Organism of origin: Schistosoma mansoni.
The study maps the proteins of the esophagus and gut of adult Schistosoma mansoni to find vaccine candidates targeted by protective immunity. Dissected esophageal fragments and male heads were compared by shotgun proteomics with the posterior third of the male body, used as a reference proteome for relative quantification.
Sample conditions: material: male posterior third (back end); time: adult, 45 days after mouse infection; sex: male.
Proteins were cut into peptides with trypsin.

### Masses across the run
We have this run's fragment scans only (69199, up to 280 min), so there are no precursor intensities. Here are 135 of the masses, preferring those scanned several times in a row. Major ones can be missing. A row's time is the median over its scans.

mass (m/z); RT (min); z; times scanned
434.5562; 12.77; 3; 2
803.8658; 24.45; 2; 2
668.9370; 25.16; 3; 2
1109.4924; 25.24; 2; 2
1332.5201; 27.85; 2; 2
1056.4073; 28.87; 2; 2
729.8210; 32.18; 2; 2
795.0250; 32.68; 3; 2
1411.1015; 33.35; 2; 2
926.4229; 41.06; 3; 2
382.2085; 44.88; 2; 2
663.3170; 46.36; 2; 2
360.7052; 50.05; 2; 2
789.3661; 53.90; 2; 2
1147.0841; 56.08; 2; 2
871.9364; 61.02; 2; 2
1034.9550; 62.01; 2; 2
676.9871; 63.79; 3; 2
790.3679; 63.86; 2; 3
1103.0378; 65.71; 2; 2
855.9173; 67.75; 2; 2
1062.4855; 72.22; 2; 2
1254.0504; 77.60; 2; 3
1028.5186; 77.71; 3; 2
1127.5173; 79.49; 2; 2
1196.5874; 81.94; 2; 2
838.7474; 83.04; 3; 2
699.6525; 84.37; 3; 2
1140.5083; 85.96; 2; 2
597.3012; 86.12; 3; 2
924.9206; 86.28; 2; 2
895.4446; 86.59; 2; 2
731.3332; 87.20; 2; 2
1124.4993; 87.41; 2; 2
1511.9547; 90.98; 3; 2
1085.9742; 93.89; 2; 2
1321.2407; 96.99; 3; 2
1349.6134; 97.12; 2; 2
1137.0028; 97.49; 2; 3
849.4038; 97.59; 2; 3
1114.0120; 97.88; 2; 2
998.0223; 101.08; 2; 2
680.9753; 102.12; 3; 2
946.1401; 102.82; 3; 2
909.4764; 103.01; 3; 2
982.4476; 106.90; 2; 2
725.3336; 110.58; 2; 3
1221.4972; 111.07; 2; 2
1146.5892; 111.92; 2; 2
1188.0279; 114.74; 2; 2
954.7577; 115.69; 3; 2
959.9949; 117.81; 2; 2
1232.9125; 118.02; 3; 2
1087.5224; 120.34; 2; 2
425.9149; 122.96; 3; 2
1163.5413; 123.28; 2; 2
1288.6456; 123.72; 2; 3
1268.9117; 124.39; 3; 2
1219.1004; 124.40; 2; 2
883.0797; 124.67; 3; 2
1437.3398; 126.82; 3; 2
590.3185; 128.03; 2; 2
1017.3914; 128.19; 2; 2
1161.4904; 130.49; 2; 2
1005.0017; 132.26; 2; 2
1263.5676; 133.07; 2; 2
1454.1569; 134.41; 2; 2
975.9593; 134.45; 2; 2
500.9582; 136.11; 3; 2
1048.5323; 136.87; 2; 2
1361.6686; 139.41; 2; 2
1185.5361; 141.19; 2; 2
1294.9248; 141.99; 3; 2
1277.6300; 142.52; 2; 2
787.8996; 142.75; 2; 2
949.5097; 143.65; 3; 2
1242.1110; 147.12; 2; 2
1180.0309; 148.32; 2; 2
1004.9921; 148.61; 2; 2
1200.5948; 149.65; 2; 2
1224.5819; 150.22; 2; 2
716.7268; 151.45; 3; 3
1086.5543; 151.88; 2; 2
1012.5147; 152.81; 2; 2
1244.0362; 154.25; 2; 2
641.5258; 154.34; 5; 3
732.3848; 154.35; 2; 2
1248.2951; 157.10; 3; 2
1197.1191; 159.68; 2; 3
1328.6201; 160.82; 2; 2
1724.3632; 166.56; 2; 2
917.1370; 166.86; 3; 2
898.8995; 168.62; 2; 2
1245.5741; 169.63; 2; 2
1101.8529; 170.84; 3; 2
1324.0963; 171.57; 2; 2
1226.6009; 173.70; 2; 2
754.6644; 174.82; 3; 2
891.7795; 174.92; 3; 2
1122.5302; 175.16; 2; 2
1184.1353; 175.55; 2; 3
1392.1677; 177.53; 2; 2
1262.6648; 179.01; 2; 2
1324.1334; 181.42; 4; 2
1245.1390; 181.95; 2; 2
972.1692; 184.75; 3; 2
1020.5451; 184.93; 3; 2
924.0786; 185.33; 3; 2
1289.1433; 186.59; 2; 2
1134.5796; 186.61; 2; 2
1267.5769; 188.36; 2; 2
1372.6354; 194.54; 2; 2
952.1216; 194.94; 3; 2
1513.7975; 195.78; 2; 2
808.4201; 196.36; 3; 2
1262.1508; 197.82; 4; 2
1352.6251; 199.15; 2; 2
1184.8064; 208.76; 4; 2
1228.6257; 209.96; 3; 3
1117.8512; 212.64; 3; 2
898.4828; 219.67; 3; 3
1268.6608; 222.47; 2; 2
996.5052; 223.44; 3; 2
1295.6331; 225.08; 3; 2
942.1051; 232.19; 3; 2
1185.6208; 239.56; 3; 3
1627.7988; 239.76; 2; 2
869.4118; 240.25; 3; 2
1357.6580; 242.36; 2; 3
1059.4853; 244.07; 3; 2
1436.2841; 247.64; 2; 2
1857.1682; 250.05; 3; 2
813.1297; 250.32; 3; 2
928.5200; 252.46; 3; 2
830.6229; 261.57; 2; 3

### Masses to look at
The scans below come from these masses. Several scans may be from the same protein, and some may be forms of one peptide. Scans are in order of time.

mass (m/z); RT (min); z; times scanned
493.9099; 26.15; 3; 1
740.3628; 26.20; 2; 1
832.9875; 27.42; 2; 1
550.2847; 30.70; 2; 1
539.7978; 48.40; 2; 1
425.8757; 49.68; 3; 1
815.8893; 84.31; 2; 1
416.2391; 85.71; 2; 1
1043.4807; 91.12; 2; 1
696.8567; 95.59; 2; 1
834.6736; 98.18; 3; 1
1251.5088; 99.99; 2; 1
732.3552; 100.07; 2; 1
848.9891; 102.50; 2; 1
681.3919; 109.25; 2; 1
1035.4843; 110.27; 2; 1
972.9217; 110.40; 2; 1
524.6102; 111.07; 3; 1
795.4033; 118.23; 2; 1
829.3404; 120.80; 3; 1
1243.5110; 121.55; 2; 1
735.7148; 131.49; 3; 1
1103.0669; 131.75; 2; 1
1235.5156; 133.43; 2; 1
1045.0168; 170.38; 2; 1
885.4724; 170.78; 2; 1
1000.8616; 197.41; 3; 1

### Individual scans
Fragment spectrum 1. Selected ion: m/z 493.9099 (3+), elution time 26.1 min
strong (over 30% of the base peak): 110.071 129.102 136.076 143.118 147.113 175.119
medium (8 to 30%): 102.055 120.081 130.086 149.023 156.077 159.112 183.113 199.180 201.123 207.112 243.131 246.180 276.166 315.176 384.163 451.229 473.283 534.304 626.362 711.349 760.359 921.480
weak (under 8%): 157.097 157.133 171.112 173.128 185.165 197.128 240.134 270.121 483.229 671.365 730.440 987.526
Shortlist:
1. GLPSGNKDEVVNNH (prob. 0.90)
Identified fragments:
102.06  E immonium
110.07  H immonium
143.12  a2
156.08  y1
171.11  b2
270.12  y2
384.16  y3
483.23  y4
711.35  y6

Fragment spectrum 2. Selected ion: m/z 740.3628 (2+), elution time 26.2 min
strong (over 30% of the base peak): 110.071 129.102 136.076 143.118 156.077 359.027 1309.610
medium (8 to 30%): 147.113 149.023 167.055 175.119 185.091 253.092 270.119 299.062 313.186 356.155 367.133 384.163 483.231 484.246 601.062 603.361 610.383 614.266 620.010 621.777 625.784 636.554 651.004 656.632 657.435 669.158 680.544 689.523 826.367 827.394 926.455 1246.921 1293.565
The same neutral mass as scan 1, at another charge and at about the same time. The peaks in common include that scan's y1, y2, y3 and y4.
Shortlist:
1. GLPSGNKDEVVNNH (prob. 0.90)
Identified fragments:
110.07  H immonium
143.12  a2
156.08  y1
185.09  internal PS
253.09  y2-NH3
270.12  y2
313.19  internal VVN
356.16  internal PSGN
367.13  y3-NH3
384.16  y3
483.23  y4
826.37  y7
1309.61  y12

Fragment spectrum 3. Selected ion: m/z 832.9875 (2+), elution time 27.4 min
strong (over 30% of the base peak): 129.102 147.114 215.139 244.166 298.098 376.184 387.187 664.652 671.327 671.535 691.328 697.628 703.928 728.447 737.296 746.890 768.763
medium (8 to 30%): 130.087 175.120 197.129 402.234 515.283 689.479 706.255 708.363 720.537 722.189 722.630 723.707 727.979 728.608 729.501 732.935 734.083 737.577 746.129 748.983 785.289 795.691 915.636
Shortlist: none found

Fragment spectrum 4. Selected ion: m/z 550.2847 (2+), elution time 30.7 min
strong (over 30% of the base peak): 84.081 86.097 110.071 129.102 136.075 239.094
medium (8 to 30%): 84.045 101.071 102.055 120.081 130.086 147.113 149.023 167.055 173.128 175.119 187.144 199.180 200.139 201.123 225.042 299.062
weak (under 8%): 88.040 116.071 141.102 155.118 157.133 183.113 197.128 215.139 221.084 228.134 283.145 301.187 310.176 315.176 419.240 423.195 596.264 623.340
Shortlist:
1. YFQNKPFR (prob. 0.50)
Identified fragments:
84.05  Q-NH3 immonium
84.08  K-NH3 immonium
101.07  Q immonium
120.08  F immonium
136.08  Y immonium
175.12  y1
283.15  a2
419.24  y3

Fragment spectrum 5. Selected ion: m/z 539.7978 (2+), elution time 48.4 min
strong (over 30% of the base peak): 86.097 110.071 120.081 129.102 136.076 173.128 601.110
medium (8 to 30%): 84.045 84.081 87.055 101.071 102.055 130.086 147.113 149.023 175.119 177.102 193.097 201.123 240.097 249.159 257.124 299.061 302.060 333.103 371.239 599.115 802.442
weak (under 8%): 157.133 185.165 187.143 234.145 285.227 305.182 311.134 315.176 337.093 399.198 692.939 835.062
Shortlist:
1. SLQAQFVASK (prob. 0.90)
Identified fragments:
84.05  Q-NH3 immonium
84.08  K-NH3 immonium
86.10  L/I immonium
101.07  Q immonium
120.08  F immonium
129.10  y1-H2O
130.09  y1-NH3
147.11  y1
173.13  a2
201.12  b2
234.15  y2
305.18  y3

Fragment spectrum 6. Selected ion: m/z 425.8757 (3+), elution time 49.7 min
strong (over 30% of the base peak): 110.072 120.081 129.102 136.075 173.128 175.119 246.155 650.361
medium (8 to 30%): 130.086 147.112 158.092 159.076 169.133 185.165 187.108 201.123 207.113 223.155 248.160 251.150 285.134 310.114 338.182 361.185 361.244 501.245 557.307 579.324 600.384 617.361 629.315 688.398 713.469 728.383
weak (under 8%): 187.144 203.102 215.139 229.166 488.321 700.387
Shortlist:
1. FYGHDVPVDAR (prob. 0.90)
Identified fragments:
110.07  H immonium
120.08  F immonium
136.08  Y immonium
158.09  y1-NH3
175.12  y1
246.16  y2
310.11  internal GHD
361.19  y3
557.31  y5

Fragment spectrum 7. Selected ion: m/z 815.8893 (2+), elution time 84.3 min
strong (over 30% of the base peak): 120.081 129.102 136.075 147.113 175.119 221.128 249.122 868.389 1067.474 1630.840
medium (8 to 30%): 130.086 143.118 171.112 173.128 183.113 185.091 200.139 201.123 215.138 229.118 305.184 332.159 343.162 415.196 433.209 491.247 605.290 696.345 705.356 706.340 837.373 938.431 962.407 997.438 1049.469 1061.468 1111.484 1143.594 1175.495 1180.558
Shortlist:
1. AVADNVVSSDEFYSK (prob. 0.80)
2. TFTTIETMTNANSAK with an M+1 precursor (prob. 0.05)
More than one peptide fits the precursor and some of the fragments.
Identified fragments, taking the likeliest candidate:
120.08  F immonium
129.10  y1-H2O
130.09  y1-NH3
136.08  Y immonium
143.12  a2
147.11  y1
171.11  b2
962.41  y8
1061.47  y9

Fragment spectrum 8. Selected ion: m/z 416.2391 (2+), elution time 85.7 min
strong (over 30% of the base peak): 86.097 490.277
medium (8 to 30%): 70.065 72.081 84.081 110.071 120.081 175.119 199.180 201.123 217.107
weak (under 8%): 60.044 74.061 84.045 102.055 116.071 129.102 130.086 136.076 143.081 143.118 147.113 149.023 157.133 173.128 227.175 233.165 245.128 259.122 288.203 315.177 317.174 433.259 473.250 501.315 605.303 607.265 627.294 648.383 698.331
Shortlist:
1. LLDPFAR (prob. 0.60)
2. IIDPFAR (prob. 0.25)
I/L variants: identical fragment masses.
Identified fragments, taking the likeliest candidate:
70.07  P immonium
86.10  L/I immonium
120.08  F immonium
175.12  y1
199.18  a2
227.18  b2
245.13  internal PF
473.25  y4-NH3
490.28  y4
605.30  y5

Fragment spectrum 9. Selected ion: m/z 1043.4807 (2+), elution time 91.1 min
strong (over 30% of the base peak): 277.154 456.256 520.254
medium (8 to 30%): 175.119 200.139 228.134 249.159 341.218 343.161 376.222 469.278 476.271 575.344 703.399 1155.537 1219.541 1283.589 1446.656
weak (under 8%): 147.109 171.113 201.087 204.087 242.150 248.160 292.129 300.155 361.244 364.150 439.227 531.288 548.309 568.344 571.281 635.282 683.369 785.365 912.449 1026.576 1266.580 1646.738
Shortlist:
1. LYVAEYQNENNLDPM[+15.9949]TR (prob. 0.90)
Identified fragments:
175.12  y1
249.16  a2
277.15  b2
300.16  internal VAE
343.16  internal NLD
364.15  internal AEY
376.22  b3
456.26  y4-CH4SO
520.25  y4
571.28  y5-CH4SO
635.28  y5
912.45  y8-CH4SO
1155.54  y10-CH4SO
1219.54  y10
1283.59  y11-CH4SO
1446.66  y12-CH4SO
1646.74  b14-NH3

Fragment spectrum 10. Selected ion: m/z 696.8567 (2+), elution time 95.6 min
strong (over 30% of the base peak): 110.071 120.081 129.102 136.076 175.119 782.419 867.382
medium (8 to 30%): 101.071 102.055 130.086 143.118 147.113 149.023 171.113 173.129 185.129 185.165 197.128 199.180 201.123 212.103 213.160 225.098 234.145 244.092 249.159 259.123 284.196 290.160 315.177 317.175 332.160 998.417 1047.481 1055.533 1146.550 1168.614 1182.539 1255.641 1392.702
Shortlist:
1. HSIC[+57.0215]IPAYLYR (prob. 0.99)
Identified fragments:
110.07  H immonium
136.08  Y immonium
175.12  y1
225.10  b2
332.16  internal PAY
782.42  y6
1055.53  b9
1168.61  y9
1255.64  y10
1392.70  p

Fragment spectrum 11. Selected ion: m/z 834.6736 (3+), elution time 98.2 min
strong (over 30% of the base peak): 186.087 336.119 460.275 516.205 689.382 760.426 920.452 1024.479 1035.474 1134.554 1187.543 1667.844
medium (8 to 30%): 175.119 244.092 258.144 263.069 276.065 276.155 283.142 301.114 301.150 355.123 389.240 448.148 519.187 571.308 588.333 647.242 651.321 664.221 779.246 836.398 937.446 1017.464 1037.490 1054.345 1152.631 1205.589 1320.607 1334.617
Shortlist:
1. NADM[+15.9949]SEDM[+15.9949]QQDAVDC[+57.0215]ATQALEK (prob. 0.99)
Identified fragments:
186.09  b2
244.09  internal QD
258.14  y2-H2O
263.07  internal DM[+15.9949]
276.07  internal DC[+57.0215]
276.16  y2
283.14  internal ATQ-H2O
301.11  b3
301.15  internal ATQ
389.24  y3
448.15  b4
460.28  y4
519.19  internal DM[+15.9949]QQ
571.31  y5-NH3
588.33  y5
664.22  b6
689.38  y6
760.43  y7
779.25  b7
920.45  y8
1017.46  y9-H2O
1035.47  y9
1054.35  b9
1134.55  y10
1205.59  y11
1320.61  y12

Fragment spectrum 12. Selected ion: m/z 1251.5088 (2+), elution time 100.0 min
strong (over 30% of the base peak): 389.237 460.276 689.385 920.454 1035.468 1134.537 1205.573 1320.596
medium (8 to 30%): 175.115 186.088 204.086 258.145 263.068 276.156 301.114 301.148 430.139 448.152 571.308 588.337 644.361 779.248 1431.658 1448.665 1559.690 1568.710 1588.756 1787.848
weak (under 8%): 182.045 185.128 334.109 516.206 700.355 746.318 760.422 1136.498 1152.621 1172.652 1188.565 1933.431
The same neutral mass as scan 11, in a different charge state, but 2 min later. Shared peaks include that scan's y5, y6, y7, y8, y9, y10, y11 and y12.
Shortlist:
1. NADM[+15.9949]SEDM[+15.9949]QQDAVDC[+57.0215]ATQALEK (prob. 0.99)
Identified fragments:
185.13  internal AL
186.09  b2
258.15  y2-H2O
263.07  internal DM[+15.9949]
276.16  y2
301.11  b3
301.15  internal ATQ
389.24  y3
430.14  b4-H2O
448.15  b4
460.28  y4
571.31  y5-NH3
588.34  y5
689.39  y6
760.42  y7
779.25  b7
920.45  y8
1035.47  y9
1134.54  y10
1188.57  y11-NH3
1205.57  y11
1320.60  y12
1431.66  y13-NH3
1448.67  y13
1559.69  y14-NH3

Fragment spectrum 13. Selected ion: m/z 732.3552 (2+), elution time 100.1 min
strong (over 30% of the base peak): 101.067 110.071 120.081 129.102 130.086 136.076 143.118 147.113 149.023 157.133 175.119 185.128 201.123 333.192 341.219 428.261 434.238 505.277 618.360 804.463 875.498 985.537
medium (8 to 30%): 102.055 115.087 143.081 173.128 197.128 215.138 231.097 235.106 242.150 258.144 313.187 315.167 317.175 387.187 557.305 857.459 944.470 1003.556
Shortlist:
1. GITEYYAYVQEK (prob. 0.60)
Identified fragments:
102.06  E immonium
129.10  y1-H2O
130.09  y1-NH3
136.08  Y immonium
143.12  a2
147.11  y1
258.14  y2-H2O
387.19  y3-NH3

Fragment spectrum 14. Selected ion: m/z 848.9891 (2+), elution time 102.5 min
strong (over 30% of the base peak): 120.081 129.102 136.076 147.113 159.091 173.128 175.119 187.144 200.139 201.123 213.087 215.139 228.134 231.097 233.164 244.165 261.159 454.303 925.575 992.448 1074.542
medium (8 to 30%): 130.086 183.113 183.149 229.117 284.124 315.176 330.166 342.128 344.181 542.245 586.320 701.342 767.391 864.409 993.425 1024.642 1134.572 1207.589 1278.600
Shortlist:
1. TVETELVTEIKPIPK (prob. 0.99)
Identified fragments:
129.10  y1-H2O
130.09  y1-NH3
147.11  y1
173.13  a2
183.11  b2-H2O
201.12  b2
244.17  y2
330.17  b3
344.18  internal TEL
454.30  y4
542.25  b5-H2O
925.58  y8
1024.64  y9

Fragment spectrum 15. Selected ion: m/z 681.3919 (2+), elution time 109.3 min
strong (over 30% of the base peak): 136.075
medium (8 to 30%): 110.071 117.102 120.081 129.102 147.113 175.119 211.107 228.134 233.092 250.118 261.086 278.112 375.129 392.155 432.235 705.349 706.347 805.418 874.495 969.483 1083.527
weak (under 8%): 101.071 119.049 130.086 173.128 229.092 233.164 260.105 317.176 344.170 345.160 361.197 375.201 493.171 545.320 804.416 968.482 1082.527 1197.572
Shortlist:
1. VQFISASIQQLK (prob. 0.90)
Identified fragments:
101.07  Q immonium
120.08  F immonium
129.10  y1-H2O
130.09  y1-NH3
147.11  y1
211.11  b2-NH3
228.13  b2
375.20  b3
874.50  y8
Probably co-isolated: YNNYVC[+57.0215]LAWR/2 at m/z 679.82, with y1 175.12, b2 278.11, y2 361.20, b3 392.16, y3 432.24, y4 545.32, y5 705.35, y6 804.42

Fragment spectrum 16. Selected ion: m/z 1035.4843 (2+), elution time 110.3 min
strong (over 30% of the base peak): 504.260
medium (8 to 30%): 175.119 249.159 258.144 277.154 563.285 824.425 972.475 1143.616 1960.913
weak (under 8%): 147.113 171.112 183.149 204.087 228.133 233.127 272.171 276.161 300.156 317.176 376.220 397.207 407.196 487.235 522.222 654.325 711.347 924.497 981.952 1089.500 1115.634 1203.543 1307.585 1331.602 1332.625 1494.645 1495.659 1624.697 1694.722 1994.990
Against scan 9, the neutral mass is about 15.99 Da lighter. Shared peaks include scan 9's b2, b3 and y1. Shifted by that mass: that scan's y4 to 504.26, y10 to 1203.54.
Shortlist:
1. LYVAEYQNENNLDPMTR (prob. 0.99)
Identified fragments:
171.11  internal VA
175.12  y1
228.13  internal NL
249.16  a2
277.15  b2
300.16  internal VAE
376.22  b3
487.24  y4-NH3
504.26  y4
1089.50  y9
1203.54  y10
1331.60  y11

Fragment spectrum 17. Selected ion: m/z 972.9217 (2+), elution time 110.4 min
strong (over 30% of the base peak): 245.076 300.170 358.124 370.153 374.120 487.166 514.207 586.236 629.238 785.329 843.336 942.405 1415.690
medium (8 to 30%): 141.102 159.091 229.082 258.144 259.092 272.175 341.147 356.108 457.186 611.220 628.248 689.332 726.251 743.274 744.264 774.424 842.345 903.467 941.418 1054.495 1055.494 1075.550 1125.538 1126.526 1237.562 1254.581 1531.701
Shortlist: no reliable match

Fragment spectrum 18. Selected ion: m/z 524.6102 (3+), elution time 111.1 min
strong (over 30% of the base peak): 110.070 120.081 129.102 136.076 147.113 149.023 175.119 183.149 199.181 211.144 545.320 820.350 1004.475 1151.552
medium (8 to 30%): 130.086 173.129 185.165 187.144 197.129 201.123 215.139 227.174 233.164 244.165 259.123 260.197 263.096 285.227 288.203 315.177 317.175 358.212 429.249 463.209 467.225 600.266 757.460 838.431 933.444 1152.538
Shortlist:
1. LPPLFAIGYHQC[+57.0215]R (prob. 0.99)
Identified fragments:
110.07  H immonium
120.08  F immonium
136.08  Y immonium
175.12  y1
183.15  a2
211.14  b2
358.21  internal PLF
429.25  internal PLFA
463.21  y3
467.23  y7 2+
600.27  y4
820.35  y6
933.44  y7
1004.48  y8
1151.55  y9

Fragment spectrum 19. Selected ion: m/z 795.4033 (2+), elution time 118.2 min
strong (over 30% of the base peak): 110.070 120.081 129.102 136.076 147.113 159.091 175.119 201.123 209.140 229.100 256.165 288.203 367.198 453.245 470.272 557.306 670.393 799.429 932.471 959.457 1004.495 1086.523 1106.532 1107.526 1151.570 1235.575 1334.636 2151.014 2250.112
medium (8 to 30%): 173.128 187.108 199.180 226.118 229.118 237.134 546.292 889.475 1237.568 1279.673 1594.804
Shortlist:
1. AALVEFC[+57.0215]EISPPTR (prob. 0.99)
Identified fragments:
120.08  F immonium
175.12  y1
256.17  b3
453.25  y4-NH3
470.27  y4
557.31  y5
670.39  y6
799.43  y7
959.46  y8
1106.53  y9
1235.58  y10
1334.64  y11

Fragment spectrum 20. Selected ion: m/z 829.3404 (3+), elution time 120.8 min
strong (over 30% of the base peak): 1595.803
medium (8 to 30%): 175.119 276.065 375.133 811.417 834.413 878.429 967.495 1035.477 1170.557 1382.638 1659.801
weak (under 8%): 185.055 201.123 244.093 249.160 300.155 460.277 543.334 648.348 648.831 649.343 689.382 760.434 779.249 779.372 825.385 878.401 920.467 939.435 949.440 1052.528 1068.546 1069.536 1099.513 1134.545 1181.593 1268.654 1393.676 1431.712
Relative to scan 11, the neutral mass is about 16.00 Da lighter. The peaks in common include scan 11's b7, y4, y6, y9 and y10.
Shortlist:
1. NADM[+15.9949]SEDMQQDAVDC[+57.0215]ATQALEK (prob. 0.85)
Identified fragments:
460.28  y4
689.38  y6
779.25  b7
1035.48  y9
1134.55  y10

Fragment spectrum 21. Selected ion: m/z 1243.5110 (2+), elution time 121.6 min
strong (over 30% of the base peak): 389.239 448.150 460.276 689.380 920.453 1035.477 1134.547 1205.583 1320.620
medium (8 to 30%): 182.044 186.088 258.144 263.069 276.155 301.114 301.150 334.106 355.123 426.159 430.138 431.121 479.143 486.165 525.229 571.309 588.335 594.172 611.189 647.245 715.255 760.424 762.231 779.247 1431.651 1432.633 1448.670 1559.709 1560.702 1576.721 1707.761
The same neutral mass as scan 20, at another charge. Recurring here: scan 20's b7, y4, y6, y9 and y10.
Shortlist:
1. NADM[+15.9949]SEDMQQDAVDC[+57.0215]ATQALEK (prob. 0.99)
Identified fragments:
186.09  b2
258.14  y2-H2O
263.07  internal DM[+15.9949]
276.16  y2
301.11  b3
301.15  internal ATQ
334.11  internal ADM[+15.9949]
389.24  y3
430.14  b4-H2O
431.12  b4-NH3
448.15  b4
460.28  y4
479.14  internal DM[+15.9949]SE
571.31  y5-NH3
588.34  y5
689.38  y6
715.26  b7-CH4SO
760.42  y7
762.23  b7-NH3
779.25  b7
920.45  y8
1035.48  y9
1134.55  y10
1205.58  y11
1320.62  y12
1431.65  y13-NH3
1448.67  y13
1559.71  y14-NH3
1560.70  y14-NH3 13C
1576.72  y14
1707.76  y15

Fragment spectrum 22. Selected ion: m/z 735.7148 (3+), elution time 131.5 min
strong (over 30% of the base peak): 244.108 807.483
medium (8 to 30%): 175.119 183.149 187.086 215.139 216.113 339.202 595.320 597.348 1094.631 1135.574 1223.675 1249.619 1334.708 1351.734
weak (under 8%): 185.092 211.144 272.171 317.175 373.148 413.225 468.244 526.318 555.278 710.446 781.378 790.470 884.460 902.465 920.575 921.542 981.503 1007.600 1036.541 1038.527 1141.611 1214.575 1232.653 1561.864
Shortlist:
1. GWESPSPIQESSIPIALTHR (prob. 0.99)
Identified fragments:
175.12  y1
183.15  internal PI-CO
185.09  internal SP
211.14  internal PI
215.14  internal LT
216.11  a2
244.11  b2
339.20  internal PIQ
373.15  b3
413.23  y3
468.24  internal PIQE
555.28  internal PIQES
597.35  y5
807.48  y7
920.58  y8
1007.60  y9
1094.63  y10
1223.68  y11
1334.71  y12-NH3
1351.73  y12
1561.86  y14
Probably co-isolated: LEGGTDFGHSITIQHVNPGSIADYSGLR/4 at m/z 736.12, with y5 595.32, y7 781.38, y9 981.50, y10 1038.53, y11 1135.57, y12 1249.62

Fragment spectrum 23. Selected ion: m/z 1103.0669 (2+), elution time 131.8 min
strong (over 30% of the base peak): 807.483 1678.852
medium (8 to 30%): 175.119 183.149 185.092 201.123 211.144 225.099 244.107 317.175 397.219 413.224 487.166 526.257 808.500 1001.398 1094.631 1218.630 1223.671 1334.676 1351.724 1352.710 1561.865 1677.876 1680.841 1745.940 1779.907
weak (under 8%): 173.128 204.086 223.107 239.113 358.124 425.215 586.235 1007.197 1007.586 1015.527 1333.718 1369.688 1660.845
The same neutral mass as scan 22, at another charge and at about the same time. Shared peaks include scan 22's y1, y3, y7, y9, y10, y11, y12 and y14.
Shortlist:
1. GWESPSPIQESSIPIALTHR (prob. 0.99)
Identified fragments:
175.12  y1
244.11  b2
413.22  y3
807.48  y7
1007.59  y9
1094.63  y10
1223.67  y11
1333.72  y12-H2O
1351.72  y12
1561.87  y14
1745.94  y16

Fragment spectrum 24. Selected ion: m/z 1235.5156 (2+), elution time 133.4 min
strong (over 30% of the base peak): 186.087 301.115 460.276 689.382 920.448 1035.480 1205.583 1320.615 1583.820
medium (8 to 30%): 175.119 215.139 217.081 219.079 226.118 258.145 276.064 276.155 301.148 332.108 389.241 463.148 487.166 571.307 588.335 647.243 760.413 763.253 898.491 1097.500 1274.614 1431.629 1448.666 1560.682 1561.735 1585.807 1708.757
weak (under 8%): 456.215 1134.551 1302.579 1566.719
Relative to scan 20, the neutral mass is about 15.98 Da lighter. Shared peaks include that scan's y4, y6, y9 and y10. Moved by the same mass: that scan's b7 to 763.25.
Shortlist:
1. NADMSEDMQQDAVDC[+57.0215]ATQALEK (prob. 0.99)
Identified fragments:
186.09  b2
217.08  internal SE
219.08  internal MS
258.15  y2-H2O
276.06  internal DC[+57.0215]
276.16  y2
301.12  b3
301.15  internal ATQ
332.11  internal SED
389.24  y3
460.28  y4
463.15  internal DMSE
571.31  y5-NH3
588.34  y5
689.38  y6
760.41  y7
763.25  b7
920.45  y8
1035.48  y9
1134.55  y10
1205.58  y11
1302.58  y12-H2O
1320.62  y12
1431.63  y13-NH3
1448.67  y13

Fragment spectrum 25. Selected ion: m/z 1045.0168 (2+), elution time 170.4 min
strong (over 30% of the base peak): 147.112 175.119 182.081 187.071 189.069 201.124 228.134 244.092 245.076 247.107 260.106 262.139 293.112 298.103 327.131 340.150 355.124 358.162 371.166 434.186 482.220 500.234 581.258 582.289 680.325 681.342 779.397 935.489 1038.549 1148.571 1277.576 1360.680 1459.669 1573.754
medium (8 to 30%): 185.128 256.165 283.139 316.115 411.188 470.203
Shortlist:
1. GQAFIIYQDIAC[+57.0215]ATQAYR (prob. 0.60)
2. DESFTAMVRPHSAC[+57.0215]VLLR (prob. 0.10)
More than one peptide fits the precursor and some of the fragments.
Identified fragments, taking the likeliest candidate:
175.12  y1
1459.67  y12

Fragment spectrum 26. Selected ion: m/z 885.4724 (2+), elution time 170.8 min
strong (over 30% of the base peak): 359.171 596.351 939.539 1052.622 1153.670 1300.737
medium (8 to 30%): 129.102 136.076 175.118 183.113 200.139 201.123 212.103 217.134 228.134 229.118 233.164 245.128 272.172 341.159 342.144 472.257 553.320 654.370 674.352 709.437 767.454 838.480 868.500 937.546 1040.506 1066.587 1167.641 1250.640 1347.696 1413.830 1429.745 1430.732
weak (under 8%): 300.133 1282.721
Shortlist:
1. NLLDFTEVEIPVQPR (prob. 0.99)
Identified fragments:
175.12  y1
200.14  a2
228.13  b2
272.17  y2
596.35  y5
709.44  y6
838.48  y7
937.55  y8
1066.59  y9
1167.64  y10
1429.75  y12

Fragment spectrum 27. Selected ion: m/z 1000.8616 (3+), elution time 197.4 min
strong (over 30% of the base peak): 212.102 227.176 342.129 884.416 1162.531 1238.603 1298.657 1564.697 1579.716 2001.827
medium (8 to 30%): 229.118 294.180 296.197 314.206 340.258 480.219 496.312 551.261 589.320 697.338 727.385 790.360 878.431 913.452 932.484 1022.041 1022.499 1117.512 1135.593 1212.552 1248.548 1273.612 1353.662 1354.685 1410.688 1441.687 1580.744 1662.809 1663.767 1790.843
Shortlist:
1. TVLLSIQALLSAPNPEDPLDGEVASHWK (prob. 0.90)
Identified fragments:
296.20  b3-H2O
314.21  b3
342.13  internal PED
496.31  b5-H2O
727.39  y6
790.36  y14 2+
913.45  y8
1022.50  y19-H2O 2+
1238.60  y11
1353.66  y12
1579.72  y14
1790.84  y16

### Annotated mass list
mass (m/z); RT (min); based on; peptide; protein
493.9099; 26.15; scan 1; GLPSGNKDEVVNNH; RNA helicase (A0A3Q0KVF3)
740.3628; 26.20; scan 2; GLPSGNKDEVVNNH; RNA helicase (A0A3Q0KVF3)
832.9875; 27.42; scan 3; unknown; -
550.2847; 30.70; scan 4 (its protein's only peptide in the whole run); YFQNKPFR (uncertain); Deoxyribonuclease TATDN1 (G4V664), if the peptide is right (rests on one peptide)
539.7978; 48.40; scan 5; SLQAQFVASK; Putative prefoldin subunit (A0A3Q0KHP7)
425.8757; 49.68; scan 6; FYGHDVPVDAR; AD domain-containing protein (A0A3Q0KDD1)
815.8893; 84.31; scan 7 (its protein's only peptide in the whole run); AVADNVVSSDEFYSK (uncertain); Glycerol-3-phosphate dehydrogenase [NAD(+)] (A0A5K4EZX0), if the peptide is right (rests on one peptide)
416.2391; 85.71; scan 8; LLDPFAR (I or L uncertain); Agenet-like domain-containing protein (A0A3Q0KGB7)
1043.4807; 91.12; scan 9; LYVAEYQNENNLDPM[+15.9949]TR; RNA helicase (A0A3Q0KVF3)
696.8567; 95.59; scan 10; HSIC[+57.0215]IPAYLYR; Agenet-like domain-containing protein (A0A3Q0KGB7)
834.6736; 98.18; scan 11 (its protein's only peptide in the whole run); NADM[+15.9949]SEDM[+15.9949]QQDAVDC[+57.0215]ATQALEK; Dynein light chain (A0A3Q0KV39) (rests on one peptide)
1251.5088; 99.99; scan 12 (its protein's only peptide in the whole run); NADM[+15.9949]SEDM[+15.9949]QQDAVDC[+57.0215]ATQALEK; Dynein light chain (A0A3Q0KV39) (rests on one peptide)
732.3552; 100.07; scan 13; GITEYYAYVQEK (uncertain); RNA helicase (A0A3Q0KVF3), if the peptide is right
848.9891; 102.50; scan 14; TVETELVTEIKPIPK; RNA helicase (A0A3Q0KVF3)
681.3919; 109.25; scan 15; VQFISASIQQLK; Putative prefoldin subunit (A0A3Q0KHP7)
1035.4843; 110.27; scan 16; LYVAEYQNENNLDPMTR; RNA helicase (A0A3Q0KVF3)
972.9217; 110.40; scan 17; unknown; -
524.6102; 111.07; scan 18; LPPLFAIGYHQC[+57.0215]R; Glucosidase II subunit alpha (G4M039)
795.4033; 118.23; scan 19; AALVEFC[+57.0215]EISPPTR; Heterogeneous nuclear ribonucleoprotein l (Hnrnp l), putative (A0A3Q0KBW8)
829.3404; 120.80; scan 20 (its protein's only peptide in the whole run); NADM[+15.9949]SEDMQQDAVDC[+57.0215]ATQALEK; Dynein light chain (A0A3Q0KV39) (rests on one peptide)
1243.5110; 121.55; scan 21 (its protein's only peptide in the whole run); NADM[+15.9949]SEDMQQDAVDC[+57.0215]ATQALEK; Dynein light chain (A0A3Q0KV39) (rests on one peptide)
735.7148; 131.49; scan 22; GWESPSPIQESSIPIALTHR; RNA helicase (A0A3Q0KVF3)
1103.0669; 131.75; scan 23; GWESPSPIQESSIPIALTHR; RNA helicase (A0A3Q0KVF3)
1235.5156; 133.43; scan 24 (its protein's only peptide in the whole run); NADMSEDMQQDAVDC[+57.0215]ATQALEK; Dynein light chain (A0A3Q0KV39) (rests on one peptide)
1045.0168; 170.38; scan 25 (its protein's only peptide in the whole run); GQAFIIYQDIAC[+57.0215]ATQAYR (uncertain); Putative small nuclear ribonucleoprotein U1a,U2b (G4VK64), if the peptide is right (rests on one peptide)
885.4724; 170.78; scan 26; NLLDFTEVEIPVQPR; Agenet-like domain-containing protein (A0A3Q0KGB7)
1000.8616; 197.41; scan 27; TVLLSIQALLSAPNPEDPLDGEVASHWK; E2 ubiquitin-conjugating enzyme (Q2MK73)

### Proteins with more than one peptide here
- Scans 1, 2, 9, 14, 16, 22 and 23: 4 peptides of RNA helicase (A0A3Q0KVF3). These scans cover residues 60-79, 392-406, 412-428 and 436-449 of its 449 residues. Scan 13 may belong here too.
- Scans 5 and 15: 2 peptides of Putative prefoldin subunit (A0A3Q0KHP7). These scans cover residues 27-48 of its 152 residues.
- Scans 8, 10 and 26: 3 peptides of Agenet-like domain-containing protein (A0A3Q0KGB7). These scans cover residues 226-236, 495-509 and 536-542 of its 799 residues.